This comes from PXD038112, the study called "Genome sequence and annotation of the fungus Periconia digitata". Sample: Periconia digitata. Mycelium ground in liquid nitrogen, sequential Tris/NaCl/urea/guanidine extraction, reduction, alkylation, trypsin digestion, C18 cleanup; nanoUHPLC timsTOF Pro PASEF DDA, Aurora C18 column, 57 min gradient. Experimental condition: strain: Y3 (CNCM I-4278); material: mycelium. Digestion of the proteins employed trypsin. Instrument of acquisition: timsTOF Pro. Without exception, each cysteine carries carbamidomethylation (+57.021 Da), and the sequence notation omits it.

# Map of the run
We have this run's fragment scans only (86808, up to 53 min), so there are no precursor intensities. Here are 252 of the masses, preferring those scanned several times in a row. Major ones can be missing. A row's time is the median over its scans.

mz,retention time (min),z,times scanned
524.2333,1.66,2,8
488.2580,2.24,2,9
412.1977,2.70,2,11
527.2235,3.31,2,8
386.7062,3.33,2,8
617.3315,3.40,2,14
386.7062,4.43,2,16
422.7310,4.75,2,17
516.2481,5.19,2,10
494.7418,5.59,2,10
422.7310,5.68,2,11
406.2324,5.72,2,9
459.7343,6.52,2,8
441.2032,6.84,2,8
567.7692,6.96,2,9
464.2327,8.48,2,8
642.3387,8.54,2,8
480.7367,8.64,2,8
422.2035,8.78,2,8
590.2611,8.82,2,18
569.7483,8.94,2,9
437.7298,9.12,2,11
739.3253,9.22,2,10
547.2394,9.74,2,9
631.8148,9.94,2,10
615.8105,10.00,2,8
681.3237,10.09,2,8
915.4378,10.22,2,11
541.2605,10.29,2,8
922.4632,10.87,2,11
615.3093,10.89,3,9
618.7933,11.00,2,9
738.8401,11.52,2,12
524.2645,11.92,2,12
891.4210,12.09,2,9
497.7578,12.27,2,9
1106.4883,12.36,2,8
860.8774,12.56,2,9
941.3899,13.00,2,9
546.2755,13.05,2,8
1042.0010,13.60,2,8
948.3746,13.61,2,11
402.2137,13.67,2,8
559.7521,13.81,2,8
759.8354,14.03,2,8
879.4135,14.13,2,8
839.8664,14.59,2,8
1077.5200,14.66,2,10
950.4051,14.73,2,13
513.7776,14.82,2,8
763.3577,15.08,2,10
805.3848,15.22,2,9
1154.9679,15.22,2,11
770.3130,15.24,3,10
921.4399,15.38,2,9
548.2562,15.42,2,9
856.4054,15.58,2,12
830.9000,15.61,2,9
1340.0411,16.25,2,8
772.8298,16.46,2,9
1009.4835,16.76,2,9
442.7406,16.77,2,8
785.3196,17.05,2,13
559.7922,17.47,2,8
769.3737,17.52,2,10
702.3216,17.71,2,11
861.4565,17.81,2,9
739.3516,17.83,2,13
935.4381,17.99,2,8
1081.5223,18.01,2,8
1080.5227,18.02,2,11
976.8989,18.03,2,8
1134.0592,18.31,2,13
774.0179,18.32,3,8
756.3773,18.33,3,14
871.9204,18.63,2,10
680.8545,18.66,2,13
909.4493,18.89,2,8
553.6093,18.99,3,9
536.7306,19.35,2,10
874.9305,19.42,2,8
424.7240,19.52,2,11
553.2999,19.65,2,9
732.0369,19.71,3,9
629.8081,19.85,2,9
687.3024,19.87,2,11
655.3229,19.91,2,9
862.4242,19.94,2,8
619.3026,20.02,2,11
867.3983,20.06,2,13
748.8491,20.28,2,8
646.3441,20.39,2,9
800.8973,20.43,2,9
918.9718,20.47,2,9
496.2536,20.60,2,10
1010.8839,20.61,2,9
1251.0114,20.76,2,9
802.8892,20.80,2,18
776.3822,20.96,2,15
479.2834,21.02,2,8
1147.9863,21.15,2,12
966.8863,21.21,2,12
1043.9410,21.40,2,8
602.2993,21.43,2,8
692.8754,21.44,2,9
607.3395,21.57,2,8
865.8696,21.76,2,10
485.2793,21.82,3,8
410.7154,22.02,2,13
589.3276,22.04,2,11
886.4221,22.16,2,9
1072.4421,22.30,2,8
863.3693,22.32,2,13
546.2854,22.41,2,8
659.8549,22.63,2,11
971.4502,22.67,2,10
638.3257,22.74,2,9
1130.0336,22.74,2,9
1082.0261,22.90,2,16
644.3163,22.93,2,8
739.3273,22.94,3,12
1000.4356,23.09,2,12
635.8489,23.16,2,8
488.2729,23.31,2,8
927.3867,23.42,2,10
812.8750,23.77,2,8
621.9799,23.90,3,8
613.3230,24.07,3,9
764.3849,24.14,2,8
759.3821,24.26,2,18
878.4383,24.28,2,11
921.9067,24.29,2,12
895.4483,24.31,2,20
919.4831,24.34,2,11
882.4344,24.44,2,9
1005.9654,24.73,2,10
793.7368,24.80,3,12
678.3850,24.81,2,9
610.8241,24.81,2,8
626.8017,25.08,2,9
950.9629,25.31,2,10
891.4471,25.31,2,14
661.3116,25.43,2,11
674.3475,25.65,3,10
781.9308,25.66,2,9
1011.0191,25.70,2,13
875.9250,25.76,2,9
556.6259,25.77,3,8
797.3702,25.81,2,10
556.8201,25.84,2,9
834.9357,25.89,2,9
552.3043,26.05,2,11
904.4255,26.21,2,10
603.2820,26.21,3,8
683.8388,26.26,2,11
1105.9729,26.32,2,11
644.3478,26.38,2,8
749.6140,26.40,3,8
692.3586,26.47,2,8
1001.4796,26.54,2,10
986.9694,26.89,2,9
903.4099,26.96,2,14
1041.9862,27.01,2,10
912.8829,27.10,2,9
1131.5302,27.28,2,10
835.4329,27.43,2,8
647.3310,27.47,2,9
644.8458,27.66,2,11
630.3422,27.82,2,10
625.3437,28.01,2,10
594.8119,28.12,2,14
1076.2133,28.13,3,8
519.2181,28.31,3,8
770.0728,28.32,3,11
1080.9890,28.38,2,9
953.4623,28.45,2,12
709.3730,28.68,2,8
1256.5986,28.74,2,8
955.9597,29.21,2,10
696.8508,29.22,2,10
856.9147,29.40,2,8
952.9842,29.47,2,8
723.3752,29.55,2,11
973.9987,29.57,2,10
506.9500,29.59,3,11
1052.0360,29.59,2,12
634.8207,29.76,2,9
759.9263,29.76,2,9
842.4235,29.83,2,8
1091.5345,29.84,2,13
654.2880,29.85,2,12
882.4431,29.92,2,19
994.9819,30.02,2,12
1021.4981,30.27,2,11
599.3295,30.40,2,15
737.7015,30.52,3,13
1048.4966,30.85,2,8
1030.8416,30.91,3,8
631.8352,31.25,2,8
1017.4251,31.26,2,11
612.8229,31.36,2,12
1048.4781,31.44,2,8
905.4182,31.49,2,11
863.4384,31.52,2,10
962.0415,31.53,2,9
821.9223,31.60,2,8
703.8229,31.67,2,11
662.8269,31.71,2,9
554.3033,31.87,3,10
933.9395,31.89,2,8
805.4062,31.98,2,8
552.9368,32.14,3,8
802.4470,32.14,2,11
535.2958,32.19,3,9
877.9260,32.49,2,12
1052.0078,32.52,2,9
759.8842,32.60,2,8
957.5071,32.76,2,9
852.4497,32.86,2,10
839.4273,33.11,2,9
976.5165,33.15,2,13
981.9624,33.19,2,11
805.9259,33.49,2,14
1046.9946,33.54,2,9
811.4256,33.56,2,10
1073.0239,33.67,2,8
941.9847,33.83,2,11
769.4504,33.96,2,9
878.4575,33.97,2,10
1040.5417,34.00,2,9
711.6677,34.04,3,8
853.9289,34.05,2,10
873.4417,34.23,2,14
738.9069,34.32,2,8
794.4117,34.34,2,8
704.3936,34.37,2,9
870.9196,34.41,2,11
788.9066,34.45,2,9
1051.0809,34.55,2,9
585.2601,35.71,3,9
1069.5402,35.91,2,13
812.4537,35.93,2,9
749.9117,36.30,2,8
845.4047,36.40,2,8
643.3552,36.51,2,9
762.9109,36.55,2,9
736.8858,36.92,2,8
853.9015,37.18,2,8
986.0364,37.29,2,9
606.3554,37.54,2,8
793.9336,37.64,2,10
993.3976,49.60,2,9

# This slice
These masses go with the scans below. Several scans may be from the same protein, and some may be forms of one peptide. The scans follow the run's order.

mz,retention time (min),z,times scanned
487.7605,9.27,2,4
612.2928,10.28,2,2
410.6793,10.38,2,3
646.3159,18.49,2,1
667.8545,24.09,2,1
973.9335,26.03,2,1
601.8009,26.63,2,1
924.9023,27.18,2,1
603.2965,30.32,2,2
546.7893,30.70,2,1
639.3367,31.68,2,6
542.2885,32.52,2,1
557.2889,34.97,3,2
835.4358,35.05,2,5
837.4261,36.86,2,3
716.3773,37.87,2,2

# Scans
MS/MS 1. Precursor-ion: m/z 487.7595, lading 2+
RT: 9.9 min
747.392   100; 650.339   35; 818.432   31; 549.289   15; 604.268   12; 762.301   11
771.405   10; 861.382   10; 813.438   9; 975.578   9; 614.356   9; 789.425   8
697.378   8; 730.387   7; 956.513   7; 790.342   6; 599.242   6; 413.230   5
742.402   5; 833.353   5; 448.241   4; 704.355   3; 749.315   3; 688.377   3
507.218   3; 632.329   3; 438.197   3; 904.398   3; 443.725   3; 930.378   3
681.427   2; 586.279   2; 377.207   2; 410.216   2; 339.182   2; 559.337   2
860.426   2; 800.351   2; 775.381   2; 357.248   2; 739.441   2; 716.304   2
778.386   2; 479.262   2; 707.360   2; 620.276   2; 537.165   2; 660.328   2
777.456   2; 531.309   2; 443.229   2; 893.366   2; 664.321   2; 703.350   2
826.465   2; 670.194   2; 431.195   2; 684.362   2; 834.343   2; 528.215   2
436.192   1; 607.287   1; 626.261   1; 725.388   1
Proposed peptide: GVAPTTVSSR
Probability: 25%
From: INO80 complex subunit B-like conserved region domain-containing protein (PDIGIT_LOCUS1622, A0A9W4U578), if the peptide is right
Assignments:
549.289 → y5
650.339 → y6
747.392 → y7
818.432 → y8
632.329 → y6-H2O
730.387 → y7-NH3
479.262 → p-NH3 2+

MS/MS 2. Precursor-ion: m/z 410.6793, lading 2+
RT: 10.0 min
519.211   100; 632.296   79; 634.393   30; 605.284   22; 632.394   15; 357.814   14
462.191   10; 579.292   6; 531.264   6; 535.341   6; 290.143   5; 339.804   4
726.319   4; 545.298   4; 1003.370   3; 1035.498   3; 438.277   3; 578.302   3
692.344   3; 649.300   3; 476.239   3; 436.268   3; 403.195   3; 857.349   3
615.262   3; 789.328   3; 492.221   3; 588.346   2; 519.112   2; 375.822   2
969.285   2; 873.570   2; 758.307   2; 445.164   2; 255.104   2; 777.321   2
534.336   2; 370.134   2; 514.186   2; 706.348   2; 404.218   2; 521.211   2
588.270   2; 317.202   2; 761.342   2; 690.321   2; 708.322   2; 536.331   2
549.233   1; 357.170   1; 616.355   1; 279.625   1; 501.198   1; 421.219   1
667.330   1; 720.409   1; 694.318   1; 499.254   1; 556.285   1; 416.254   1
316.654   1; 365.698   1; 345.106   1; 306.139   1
Proposed peptide: GMLGGDDR
Probability: 98%
From: Plectin/eS10 N-terminal domain-containing protein (PDIGIT_LOCUS1496, A0A9W4XQ23)
Assignments:
290.143 → y2
462.191 → y4
519.211 → y5
632.296 → y6
316.654 → y6 2+
445.164 → y4-NH3
501.198 → y5-H2O
615.262 → y6-NH3

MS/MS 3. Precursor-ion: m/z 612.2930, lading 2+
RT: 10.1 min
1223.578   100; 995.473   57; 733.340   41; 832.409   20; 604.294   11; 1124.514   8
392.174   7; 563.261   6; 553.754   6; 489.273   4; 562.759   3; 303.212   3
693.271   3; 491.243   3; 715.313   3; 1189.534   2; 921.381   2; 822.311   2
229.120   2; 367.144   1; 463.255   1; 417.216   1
Proposed peptide: VEYVEDADKR
Probability: 99%
From: ATP-dependent RNA helicase DED1 (PDIGIT_LOCUS14966, A0A9W4XX18)
Assignments:
303.212 → y2
489.273 → y4
604.294 → y5
733.340 → y6
832.409 → y7
995.473 → y8
1124.514 → y9
562.759 → y9 2+
229.120 → b2
392.174 → b3
491.243 → b4
921.381 → b8
553.754 → y9-H2O 2+
1223.578 → p

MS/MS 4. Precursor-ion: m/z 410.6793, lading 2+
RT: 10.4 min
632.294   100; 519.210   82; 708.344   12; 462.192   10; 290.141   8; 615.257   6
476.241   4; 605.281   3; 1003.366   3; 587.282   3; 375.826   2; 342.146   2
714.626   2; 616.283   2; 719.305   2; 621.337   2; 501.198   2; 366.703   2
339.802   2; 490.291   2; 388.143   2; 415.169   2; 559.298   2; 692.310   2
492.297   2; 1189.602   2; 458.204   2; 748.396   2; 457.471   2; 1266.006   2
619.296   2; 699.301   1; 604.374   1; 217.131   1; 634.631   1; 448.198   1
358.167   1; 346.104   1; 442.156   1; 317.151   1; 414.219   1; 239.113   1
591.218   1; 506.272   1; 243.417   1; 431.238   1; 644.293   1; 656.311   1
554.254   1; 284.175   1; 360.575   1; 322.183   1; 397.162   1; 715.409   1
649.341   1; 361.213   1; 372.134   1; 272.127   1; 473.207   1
The same precursor as scan 2 and at about the same time. The peaks in common include scan 2's y2, y4, y5 and y6.
Proposed peptide: GMLGGDDR
Probability: 95%
From: Plectin/eS10 N-terminal domain-containing protein (PDIGIT_LOCUS1496, A0A9W4XQ23)
Assignments:
290.141 → y2
462.192 → y4
519.210 → y5
632.294 → y6
388.143 → y3-NH3
501.198 → y5-H2O

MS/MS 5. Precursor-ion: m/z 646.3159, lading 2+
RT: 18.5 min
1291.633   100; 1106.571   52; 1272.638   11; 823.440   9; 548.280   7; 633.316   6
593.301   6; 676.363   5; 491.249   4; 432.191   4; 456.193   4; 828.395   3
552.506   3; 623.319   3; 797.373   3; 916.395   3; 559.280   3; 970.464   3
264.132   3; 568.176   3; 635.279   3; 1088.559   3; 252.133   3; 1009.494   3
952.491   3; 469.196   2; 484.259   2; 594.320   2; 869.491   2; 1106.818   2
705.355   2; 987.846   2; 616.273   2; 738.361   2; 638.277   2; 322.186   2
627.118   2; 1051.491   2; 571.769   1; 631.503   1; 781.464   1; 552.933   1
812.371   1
Proposed peptide: GGAPGEFKPEFR
Probability: 99%
From: Plectin/eS10 N-terminal domain-containing protein (PDIGIT_LOCUS1496, A0A9W4XQ23)
Assignments:
322.186 → y2
548.280 → y4
823.440 → y6
952.491 → y7
1009.494 → y8
1106.571 → y9
469.196 → b6
616.273 → b7
970.464 → b10
559.280 → b11 2+
1088.559 → y9-H2O
1291.633 → p

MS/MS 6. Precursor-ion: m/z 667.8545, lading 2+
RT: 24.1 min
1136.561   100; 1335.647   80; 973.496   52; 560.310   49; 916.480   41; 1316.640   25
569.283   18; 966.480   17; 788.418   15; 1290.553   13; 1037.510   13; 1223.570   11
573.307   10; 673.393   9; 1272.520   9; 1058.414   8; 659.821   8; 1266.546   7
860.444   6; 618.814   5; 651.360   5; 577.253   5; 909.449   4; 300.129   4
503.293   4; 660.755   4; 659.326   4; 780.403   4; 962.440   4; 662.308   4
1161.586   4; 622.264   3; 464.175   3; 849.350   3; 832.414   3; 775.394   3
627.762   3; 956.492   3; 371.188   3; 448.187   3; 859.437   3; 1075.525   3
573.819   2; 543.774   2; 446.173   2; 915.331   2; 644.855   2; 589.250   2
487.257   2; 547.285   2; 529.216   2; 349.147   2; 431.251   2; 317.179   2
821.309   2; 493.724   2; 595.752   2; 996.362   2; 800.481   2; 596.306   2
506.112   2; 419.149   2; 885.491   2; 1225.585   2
Proposed peptide: VVYGGADIGSQLR
Probability: 99%
From: ATP-dependent RNA helicase DED1 (PDIGIT_LOCUS14966, A0A9W4XX18)
Assignments:
503.293 → y4
560.310 → y5
673.393 → y6
788.418 → y7
916.480 → y9
973.496 → y10
487.257 → y10 2+
1136.561 → y11
547.285 → b6
662.308 → b7
775.394 → b8
832.414 → b9
349.147 → internal YGGA

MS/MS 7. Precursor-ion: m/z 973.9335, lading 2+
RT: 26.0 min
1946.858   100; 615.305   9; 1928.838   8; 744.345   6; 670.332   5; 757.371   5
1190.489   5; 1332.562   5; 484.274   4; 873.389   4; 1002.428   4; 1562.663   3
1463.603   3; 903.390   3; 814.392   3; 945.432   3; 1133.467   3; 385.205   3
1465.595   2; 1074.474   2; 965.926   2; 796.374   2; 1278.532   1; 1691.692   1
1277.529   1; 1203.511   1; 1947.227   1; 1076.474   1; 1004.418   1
Proposed peptide: AALEVGESGMEEEPDVER
Probability: 99%
From: INO80 complex subunit B-like conserved region domain-containing protein (PDIGIT_LOCUS1622, A0A9W4U578)
Assignments:
615.305 → y5
744.345 → y6
873.389 → y7
1002.428 → y8
1133.467 → y9
1190.489 → y10
1277.529 → y11
1463.603 → y13
1562.663 → y14
1691.692 → y15
385.205 → b4
484.274 → b5
670.332 → b7
757.371 → b8
814.392 → b9
945.432 → b10
1074.474 → b11
1203.511 → b12
1332.562 → b13
796.374 → b9-H2O
1946.858 → p
1278.532 → y11 iso1

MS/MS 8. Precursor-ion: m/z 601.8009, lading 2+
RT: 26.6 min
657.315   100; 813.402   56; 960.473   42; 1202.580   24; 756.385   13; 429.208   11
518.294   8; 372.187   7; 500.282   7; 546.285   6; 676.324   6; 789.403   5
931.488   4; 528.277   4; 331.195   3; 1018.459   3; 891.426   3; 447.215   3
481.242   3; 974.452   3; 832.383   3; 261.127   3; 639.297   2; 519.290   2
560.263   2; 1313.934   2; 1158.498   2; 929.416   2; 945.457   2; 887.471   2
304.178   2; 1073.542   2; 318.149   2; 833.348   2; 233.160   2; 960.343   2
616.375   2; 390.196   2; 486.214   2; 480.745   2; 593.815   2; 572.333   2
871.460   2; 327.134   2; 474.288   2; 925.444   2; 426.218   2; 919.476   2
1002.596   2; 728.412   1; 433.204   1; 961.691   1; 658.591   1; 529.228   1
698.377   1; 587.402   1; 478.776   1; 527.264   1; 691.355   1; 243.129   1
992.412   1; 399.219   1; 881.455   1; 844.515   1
Proposed peptide: ELFGVPNDPSK
Probability: 99%
From: ATP-dependent RNA helicase DED1 (PDIGIT_LOCUS14966, A0A9W4XX18)
Assignments:
331.195 → y3
560.263 → y5
657.315 → y6
756.385 → y7
813.402 → y8
960.473 → y9
480.745 → y9 2+
1073.542 → y10
243.129 → b2
390.196 → b3
447.215 → b4
546.285 → b5
639.297 → y6-H2O
372.187 → b3-H2O
429.208 → b4-H2O
528.277 → b5-H2O
518.294 → a5

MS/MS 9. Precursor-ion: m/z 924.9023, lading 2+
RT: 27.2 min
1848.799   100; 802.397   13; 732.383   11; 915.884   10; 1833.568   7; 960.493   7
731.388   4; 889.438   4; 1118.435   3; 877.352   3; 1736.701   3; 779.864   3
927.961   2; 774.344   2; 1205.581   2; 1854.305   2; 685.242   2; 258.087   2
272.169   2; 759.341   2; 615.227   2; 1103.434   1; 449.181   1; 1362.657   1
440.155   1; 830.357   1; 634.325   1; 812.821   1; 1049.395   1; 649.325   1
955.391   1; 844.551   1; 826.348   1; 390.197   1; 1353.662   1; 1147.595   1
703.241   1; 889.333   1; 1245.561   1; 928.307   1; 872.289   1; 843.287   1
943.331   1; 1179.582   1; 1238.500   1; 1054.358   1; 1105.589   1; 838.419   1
Proposed peptide: MNNGGGGDWASAPNFTPR
Probability: 90%
From: ATP-dependent RNA helicase DED1 (PDIGIT_LOCUS14966, A0A9W4XX18)
Assignments:
272.169 → y2
634.325 → y5
731.388 → y6
889.438 → y8
960.493 → y9
703.241 → b8
889.333 → b9
1118.435 → b12
685.242 → b8-H2O
872.289 → b9-NH3
943.331 → b10-NH3
1848.799 → p

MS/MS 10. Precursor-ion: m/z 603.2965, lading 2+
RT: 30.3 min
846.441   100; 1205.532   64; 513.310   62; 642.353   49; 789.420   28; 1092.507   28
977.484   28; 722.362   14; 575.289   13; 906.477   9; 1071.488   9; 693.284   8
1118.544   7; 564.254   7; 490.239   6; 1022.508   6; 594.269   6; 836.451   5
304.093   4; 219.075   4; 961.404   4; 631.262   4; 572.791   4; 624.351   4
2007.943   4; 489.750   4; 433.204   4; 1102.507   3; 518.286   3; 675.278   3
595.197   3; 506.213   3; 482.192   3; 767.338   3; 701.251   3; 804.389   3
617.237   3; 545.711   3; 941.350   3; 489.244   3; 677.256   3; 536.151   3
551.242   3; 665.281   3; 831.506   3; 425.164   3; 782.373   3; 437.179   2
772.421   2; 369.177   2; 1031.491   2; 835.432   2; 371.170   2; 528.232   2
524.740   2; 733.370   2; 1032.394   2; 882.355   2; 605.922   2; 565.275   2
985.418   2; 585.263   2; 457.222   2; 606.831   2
Proposed peptide: LDMGFEPQIR
Probability: 99%
From: ATP-dependent RNA helicase DED1 (PDIGIT_LOCUS14966, A0A9W4XX18)
Assignments:
513.310 → y4
642.353 → y5
789.420 → y6
846.441 → y7
977.484 → y8
489.244 → y8 2+
1092.507 → y9
693.284 → b6
675.278 → b6-H2O
304.093 → internal DMG

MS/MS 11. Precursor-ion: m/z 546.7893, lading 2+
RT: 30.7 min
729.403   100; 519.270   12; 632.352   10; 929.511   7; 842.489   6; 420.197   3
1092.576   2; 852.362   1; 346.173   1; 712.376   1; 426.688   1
Proposed peptide: YSIPIVMGGR
Probability: 99%
From: ATP-dependent RNA helicase DED1 (PDIGIT_LOCUS14966, A0A9W4XX18)
Assignments:
420.197 → y4
519.270 → y5
632.352 → y6
729.403 → y7
842.489 → y8
929.511 → y9
712.376 → y7-NH3
346.173 → b3-H2O
1092.576 → p

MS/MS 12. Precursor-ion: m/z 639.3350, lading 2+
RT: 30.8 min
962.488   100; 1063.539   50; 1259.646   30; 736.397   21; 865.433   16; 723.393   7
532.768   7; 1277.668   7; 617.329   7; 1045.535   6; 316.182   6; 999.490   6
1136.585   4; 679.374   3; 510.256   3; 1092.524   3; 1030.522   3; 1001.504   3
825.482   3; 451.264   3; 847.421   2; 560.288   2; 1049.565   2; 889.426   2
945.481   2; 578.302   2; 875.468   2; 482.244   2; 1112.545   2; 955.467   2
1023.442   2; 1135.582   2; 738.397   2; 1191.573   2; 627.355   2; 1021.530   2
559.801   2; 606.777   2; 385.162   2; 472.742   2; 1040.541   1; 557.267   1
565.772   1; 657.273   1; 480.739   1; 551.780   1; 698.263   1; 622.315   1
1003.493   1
Proposed peptide: TLTPEGLDYLR
Probability: 99%
From: Plectin/eS10 N-terminal domain-containing protein (PDIGIT_LOCUS1496, A0A9W4XQ23)
Assignments:
451.264 → y3
679.374 → y5
736.397 → y6
865.433 → y7
962.488 → y8
1063.539 → y9
316.182 → b3
847.421 → y7-H2O
472.742 → y8-H2O 2+
1045.535 → y9-H2O
1277.668 → p

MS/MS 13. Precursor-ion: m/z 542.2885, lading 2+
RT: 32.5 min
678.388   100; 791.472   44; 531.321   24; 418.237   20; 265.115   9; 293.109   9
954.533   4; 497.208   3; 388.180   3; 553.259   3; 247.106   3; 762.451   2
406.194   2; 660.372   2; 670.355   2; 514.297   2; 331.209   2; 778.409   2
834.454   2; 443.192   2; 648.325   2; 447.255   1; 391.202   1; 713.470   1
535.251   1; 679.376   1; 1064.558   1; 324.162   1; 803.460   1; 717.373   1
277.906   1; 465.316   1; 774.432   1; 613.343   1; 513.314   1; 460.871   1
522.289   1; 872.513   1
Proposed peptide: EYIFLSVGR
Probability: 99%
From: ATP-dependent RNA helicase DED1 (PDIGIT_LOCUS14966, A0A9W4XX18)
Assignments:
331.209 → y3
418.237 → y4
531.321 → y5
678.388 → y6
791.472 → y7
954.533 → y8
293.109 → b2
406.194 → b3
553.259 → b4
513.314 → y5-H2O
514.297 → y5-NH3
660.372 → y6-H2O
388.180 → b3-H2O
535.251 → b4-H2O
265.115 → a2
447.255 → internal FLSV

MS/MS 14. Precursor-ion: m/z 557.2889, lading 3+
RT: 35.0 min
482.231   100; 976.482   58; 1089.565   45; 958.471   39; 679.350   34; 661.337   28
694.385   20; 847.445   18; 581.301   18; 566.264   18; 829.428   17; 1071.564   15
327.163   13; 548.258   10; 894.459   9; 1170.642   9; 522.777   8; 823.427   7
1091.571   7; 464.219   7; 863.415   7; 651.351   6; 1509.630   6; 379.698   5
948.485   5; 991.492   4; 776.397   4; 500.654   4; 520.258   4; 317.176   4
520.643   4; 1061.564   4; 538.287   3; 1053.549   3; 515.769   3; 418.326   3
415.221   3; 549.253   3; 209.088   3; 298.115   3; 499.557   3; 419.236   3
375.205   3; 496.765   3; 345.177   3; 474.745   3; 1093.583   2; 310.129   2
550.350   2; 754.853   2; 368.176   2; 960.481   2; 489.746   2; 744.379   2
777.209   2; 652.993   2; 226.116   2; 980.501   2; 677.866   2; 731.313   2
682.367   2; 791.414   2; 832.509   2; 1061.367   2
Proposed peptide: EWLHLPAEIVPQTH
Probability: 99%
From: Plectin/eS10 N-terminal domain-containing protein (PDIGIT_LOCUS1496, A0A9W4XQ23)
Assignments:
482.231 → y4
581.301 → y5
694.385 → y6
823.427 → y7
894.459 → y8
677.866 → y12 2+
566.264 → b4
679.350 → b5
776.397 → b6
847.445 → b7
976.482 → b8
1089.565 → b9
464.219 → y4-H2O
298.115 → b2-H2O
548.258 → b4-H2O
661.337 → b5-H2O
379.698 → b6-H2O 2+
829.428 → b7-H2O
415.221 → b7-H2O 2+
958.471 → b8-H2O
1071.564 → b9-H2O
1170.642 → b10-H2O
948.485 → a8
1061.564 → a9
226.116 → internal PQ
327.163 → internal PQT
419.236 → internal HLPA

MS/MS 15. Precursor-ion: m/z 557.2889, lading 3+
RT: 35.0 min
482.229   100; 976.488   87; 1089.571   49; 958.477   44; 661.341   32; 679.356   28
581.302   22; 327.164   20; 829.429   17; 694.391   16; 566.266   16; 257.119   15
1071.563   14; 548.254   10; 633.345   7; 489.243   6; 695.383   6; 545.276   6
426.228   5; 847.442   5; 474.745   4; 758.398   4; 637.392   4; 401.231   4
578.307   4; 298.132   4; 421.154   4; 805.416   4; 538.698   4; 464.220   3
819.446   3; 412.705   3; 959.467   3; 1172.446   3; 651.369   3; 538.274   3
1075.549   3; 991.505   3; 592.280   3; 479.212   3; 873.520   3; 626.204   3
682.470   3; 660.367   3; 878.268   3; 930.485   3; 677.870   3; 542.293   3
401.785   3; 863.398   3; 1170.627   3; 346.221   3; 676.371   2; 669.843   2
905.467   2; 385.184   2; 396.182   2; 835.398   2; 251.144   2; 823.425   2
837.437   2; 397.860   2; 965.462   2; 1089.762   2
Same precursor as scan 14 and at about the same time. The peaks in common include that scan's b7, b8, b9, y4, y5, y6, y7 and y12 2+.
Proposed peptide: EWLHLPAEIVPQTH
Probability: 99%
From: Plectin/eS10 N-terminal domain-containing protein (PDIGIT_LOCUS1496, A0A9W4XQ23)
Assignments:
385.184 → y3
482.229 → y4
581.302 → y5
694.391 → y6
823.425 → y7
991.505 → y9
677.870 → y12 2+
566.266 → b4
679.356 → b5
847.442 → b7
976.488 → b8
1089.571 → b9
464.220 → y4-H2O
676.371 → y6-H2O
805.416 → y7-H2O
548.254 → b4-H2O
661.341 → b5-H2O
758.398 → b6-H2O
829.429 → b7-H2O
958.477 → b8-H2O
1071.563 → b9-H2O
1170.627 → b10-H2O
538.274 → a4
819.446 → a7
327.164 → internal PQT

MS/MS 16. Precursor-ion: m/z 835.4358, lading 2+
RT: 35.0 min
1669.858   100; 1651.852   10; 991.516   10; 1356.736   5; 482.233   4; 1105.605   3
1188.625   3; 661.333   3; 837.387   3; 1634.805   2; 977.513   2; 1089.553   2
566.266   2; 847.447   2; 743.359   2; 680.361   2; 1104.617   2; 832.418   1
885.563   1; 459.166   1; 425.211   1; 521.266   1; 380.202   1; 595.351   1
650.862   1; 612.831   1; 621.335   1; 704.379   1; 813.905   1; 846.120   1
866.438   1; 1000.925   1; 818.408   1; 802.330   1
The same neutral mass as scan 14, in a different charge state and at about the same time. The peaks in common include scan 14's b4, b7, b9 and y4.
Proposed peptide: EWLHLPAEIVPQTH
Probability: 85%
From: Plectin/eS10 N-terminal domain-containing protein (PDIGIT_LOCUS1496, A0A9W4XQ23)
Assignments:
482.233 → y4
991.516 → y9
1104.617 → y10
621.335 → y11 2+
566.266 → b4
847.447 → b7
1089.553 → b9
1188.625 → b10
612.831 → y11-NH3 2+
661.333 → b5-H2O
1669.858 → p

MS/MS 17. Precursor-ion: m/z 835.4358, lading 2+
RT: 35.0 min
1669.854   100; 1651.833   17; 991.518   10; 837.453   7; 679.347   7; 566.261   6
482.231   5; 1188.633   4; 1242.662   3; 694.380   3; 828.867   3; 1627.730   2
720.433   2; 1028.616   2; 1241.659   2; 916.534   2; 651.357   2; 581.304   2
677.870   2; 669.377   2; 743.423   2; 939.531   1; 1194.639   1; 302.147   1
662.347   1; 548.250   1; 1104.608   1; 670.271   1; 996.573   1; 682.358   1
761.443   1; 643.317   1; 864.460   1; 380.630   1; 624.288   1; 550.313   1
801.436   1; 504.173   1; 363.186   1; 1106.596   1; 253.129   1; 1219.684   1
Same precursor as scan 16 and at about the same time. Shared peaks include that scan's b4, b10, y4, y9 and y10.
Proposed peptide: EWLHLPAEIVPQTH
Probability: 99%
From: Plectin/eS10 N-terminal domain-containing protein (PDIGIT_LOCUS1496, A0A9W4XQ23)
Assignments:
482.231 → y4
581.304 → y5
694.380 → y6
991.518 → y9
1104.608 → y10
1241.659 → y11
677.870 → y12 2+
566.261 → b4
679.347 → b5
1188.633 → b10
669.377 → y12-NH3 2+
548.250 → b4-H2O
651.357 → a5
1669.854 → p
550.313 → internal WLHL

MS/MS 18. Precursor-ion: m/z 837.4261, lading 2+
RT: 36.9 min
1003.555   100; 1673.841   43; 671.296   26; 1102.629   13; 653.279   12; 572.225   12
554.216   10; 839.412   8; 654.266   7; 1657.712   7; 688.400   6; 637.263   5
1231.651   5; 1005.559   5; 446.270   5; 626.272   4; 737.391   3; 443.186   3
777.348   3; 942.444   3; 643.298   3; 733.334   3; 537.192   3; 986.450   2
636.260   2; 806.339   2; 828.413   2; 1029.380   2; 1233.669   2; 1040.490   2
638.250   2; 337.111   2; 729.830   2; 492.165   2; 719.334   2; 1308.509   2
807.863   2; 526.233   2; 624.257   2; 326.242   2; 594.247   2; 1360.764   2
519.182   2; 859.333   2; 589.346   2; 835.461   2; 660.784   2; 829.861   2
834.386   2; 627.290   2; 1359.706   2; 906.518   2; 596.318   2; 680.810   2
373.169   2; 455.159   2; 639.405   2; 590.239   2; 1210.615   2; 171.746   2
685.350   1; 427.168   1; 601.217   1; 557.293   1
Proposed peptide: EANQEVPAFLESIAR
Probability: 99%
From: ATP-dependent RNA helicase DED1 (PDIGIT_LOCUS14966, A0A9W4XX18)
Assignments:
446.270 → y4
688.400 → y6
835.461 → y7
906.518 → y8
1003.555 → y9
1102.629 → y10
1231.651 → y11
1359.706 → y12
737.391 → y13 2+
443.186 → b4
572.225 → b5
671.296 → b6
986.450 → b9
557.293 → y5-H2O
554.216 → b5-H2O
653.279 → b6-H2O
654.266 → b6-NH3
643.298 → a6
828.413 → p-H2O 2+
1673.841 → p

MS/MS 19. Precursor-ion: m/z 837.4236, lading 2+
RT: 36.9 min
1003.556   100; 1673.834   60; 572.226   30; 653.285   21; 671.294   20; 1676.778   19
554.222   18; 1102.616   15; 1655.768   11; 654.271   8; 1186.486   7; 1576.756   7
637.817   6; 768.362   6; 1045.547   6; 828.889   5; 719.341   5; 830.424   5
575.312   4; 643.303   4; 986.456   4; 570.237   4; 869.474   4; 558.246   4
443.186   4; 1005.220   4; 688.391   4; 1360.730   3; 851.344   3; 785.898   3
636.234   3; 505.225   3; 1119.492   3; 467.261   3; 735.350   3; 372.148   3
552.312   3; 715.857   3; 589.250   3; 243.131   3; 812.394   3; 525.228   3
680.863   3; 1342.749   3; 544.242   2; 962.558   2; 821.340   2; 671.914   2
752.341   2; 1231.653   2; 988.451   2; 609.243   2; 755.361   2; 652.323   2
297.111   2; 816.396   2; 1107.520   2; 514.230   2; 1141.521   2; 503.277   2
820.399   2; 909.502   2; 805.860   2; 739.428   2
The same precursor as scan 18 and at about the same time. Recurring here: scan 18's b4, b5, b6, b9, y6, y9, y10 and y11.
Proposed peptide: EANQEVPAFLESIAR
Probability: 90%
From: ATP-dependent RNA helicase DED1 (PDIGIT_LOCUS14966, A0A9W4XX18)
Assignments:
575.312 → y5
688.391 → y6
1003.556 → y9
1102.616 → y10
1231.653 → y11
443.186 → b4
572.226 → b5
671.294 → b6
768.362 → b7
986.456 → b9
554.222 → b5-H2O
653.285 → b6-H2O
654.271 → b6-NH3
643.303 → a6
1673.834 → p
243.131 → internal LE
372.148 → internal NQE

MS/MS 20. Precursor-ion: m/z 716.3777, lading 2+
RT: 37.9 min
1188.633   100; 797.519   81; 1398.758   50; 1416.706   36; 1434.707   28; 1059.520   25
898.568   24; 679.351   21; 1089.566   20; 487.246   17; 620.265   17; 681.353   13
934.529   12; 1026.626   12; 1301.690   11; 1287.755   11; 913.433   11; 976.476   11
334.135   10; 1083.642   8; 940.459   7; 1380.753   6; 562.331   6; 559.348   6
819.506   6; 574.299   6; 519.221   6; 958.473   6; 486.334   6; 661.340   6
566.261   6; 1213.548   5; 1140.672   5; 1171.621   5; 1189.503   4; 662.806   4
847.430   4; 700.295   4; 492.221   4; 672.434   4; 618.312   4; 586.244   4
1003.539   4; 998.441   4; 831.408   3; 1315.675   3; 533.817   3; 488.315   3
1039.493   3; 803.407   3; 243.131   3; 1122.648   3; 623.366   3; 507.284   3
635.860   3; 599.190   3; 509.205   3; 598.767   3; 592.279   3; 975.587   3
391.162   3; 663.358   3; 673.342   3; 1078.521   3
Compared with scan 14, this peptide measures about 238.10 Da lighter. The peaks in common include scan 14's b4, b5, b7, b8 and b9.
Proposed peptide: EWLHLPAEIVPQ
Probability: 99%
From: Plectin/eS10 N-terminal domain-containing protein (PDIGIT_LOCUS1496, A0A9W4XQ23)
Assignments:
1003.539 → y9
566.261 → b4
679.351 → b5
847.430 → b7
976.476 → b8
1089.566 → b9
1188.633 → b10
661.340 → b5-H2O
958.473 → b8-H2O

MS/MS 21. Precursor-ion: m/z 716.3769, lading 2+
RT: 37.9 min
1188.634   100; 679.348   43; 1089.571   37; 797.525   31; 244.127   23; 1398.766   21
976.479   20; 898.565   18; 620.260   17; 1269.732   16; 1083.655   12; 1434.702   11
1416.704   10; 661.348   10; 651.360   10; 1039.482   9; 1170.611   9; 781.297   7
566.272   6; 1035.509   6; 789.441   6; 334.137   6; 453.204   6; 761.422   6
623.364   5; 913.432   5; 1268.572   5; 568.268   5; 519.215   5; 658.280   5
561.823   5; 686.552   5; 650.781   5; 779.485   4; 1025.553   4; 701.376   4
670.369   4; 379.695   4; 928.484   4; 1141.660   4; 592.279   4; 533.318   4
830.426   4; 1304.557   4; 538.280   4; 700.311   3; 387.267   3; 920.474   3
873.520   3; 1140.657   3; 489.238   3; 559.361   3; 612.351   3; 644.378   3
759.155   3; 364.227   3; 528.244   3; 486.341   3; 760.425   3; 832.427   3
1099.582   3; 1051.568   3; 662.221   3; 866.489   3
Same precursor as scan 20 and at about the same time. Shared peaks include that scan's b4, b5, b8, b9 and b10.
Proposed peptide: EWLHLPAEIVPQ
Probability: 60%
From: Plectin/eS10 N-terminal domain-containing protein (PDIGIT_LOCUS1496, A0A9W4XQ23), if the peptide is right
Assignments:
244.127 → y2
866.489 → y8
566.272 → b4
679.348 → b5
976.479 → b8
1089.571 → b9
1188.634 → b10
661.348 → b5-H2O
379.695 → b6-H2O 2+
1170.611 → b10-H2O
651.360 → a5

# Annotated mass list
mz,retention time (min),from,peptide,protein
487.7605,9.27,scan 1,GVAPTTVSSR (only a guess),"INO80 complex subunit B-like conserved region domain-containing protein (A0A9W4U578), if the peptide is right"
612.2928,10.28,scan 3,VEYVEDADKR,ATP-dependent RNA helicase DED1 (A0A9W4XX18)
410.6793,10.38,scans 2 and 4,GMLGGDDR,Plectin/eS10 N-terminal domain-containing protein (A0A9W4XQ23)
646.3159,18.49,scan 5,GGAPGEFKPEFR,Plectin/eS10 N-terminal domain-containing protein (A0A9W4XQ23)
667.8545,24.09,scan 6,VVYGGADIGSQLR,ATP-dependent RNA helicase DED1 (A0A9W4XX18)
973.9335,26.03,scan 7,AALEVGESGMEEEPDVER,INO80 complex subunit B-like conserved region domain-containing protein (A0A9W4U578)
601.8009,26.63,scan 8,ELFGVPNDPSK,ATP-dependent RNA helicase DED1 (A0A9W4XX18)
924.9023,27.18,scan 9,MNNGGGGDWASAPNFTPR,ATP-dependent RNA helicase DED1 (A0A9W4XX18)
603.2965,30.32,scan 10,LDMGFEPQIR,ATP-dependent RNA helicase DED1 (A0A9W4XX18)
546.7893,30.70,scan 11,YSIPIVMGGR,ATP-dependent RNA helicase DED1 (A0A9W4XX18)
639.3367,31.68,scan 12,TLTPEGLDYLR,Plectin/eS10 N-terminal domain-containing protein (A0A9W4XQ23)
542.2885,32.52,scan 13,EYIFLSVGR,ATP-dependent RNA helicase DED1 (A0A9W4XX18)
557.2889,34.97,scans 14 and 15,EWLHLPAEIVPQTH,Plectin/eS10 N-terminal domain-containing protein (A0A9W4XQ23)
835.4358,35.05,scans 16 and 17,EWLHLPAEIVPQTH,Plectin/eS10 N-terminal domain-containing protein (A0A9W4XQ23)
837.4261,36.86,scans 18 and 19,EANQEVPAFLESIAR,ATP-dependent RNA helicase DED1 (A0A9W4XX18)
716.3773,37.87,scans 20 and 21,EWLHLPAEIVPQ,Plectin/eS10 N-terminal domain-containing protein (A0A9W4XQ23)

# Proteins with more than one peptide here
- Scans 2, 4, 5, 12, 14, 15, 16, 17 and 20: 5 peptides of Plectin/eS10 N-terminal domain-containing protein (PDIGIT_LOCUS1496, A0A9W4XQ23). These scans cover residues 153-177, 189-196 and 224-235 of its 247 residues. Scan 21 may belong here too.
- Scans 3, 6, 8, 9, 10, 11, 13, 18 and 19: 8 peptides of ATP-dependent RNA helicase DED1 (PDIGIT_LOCUS14966, A0A9W4XX18). These scans cover residues 84-101, 154-164, 220-229, 309-321, 363-372, 409-417, 429-438 and 573-587 of its 685 residues.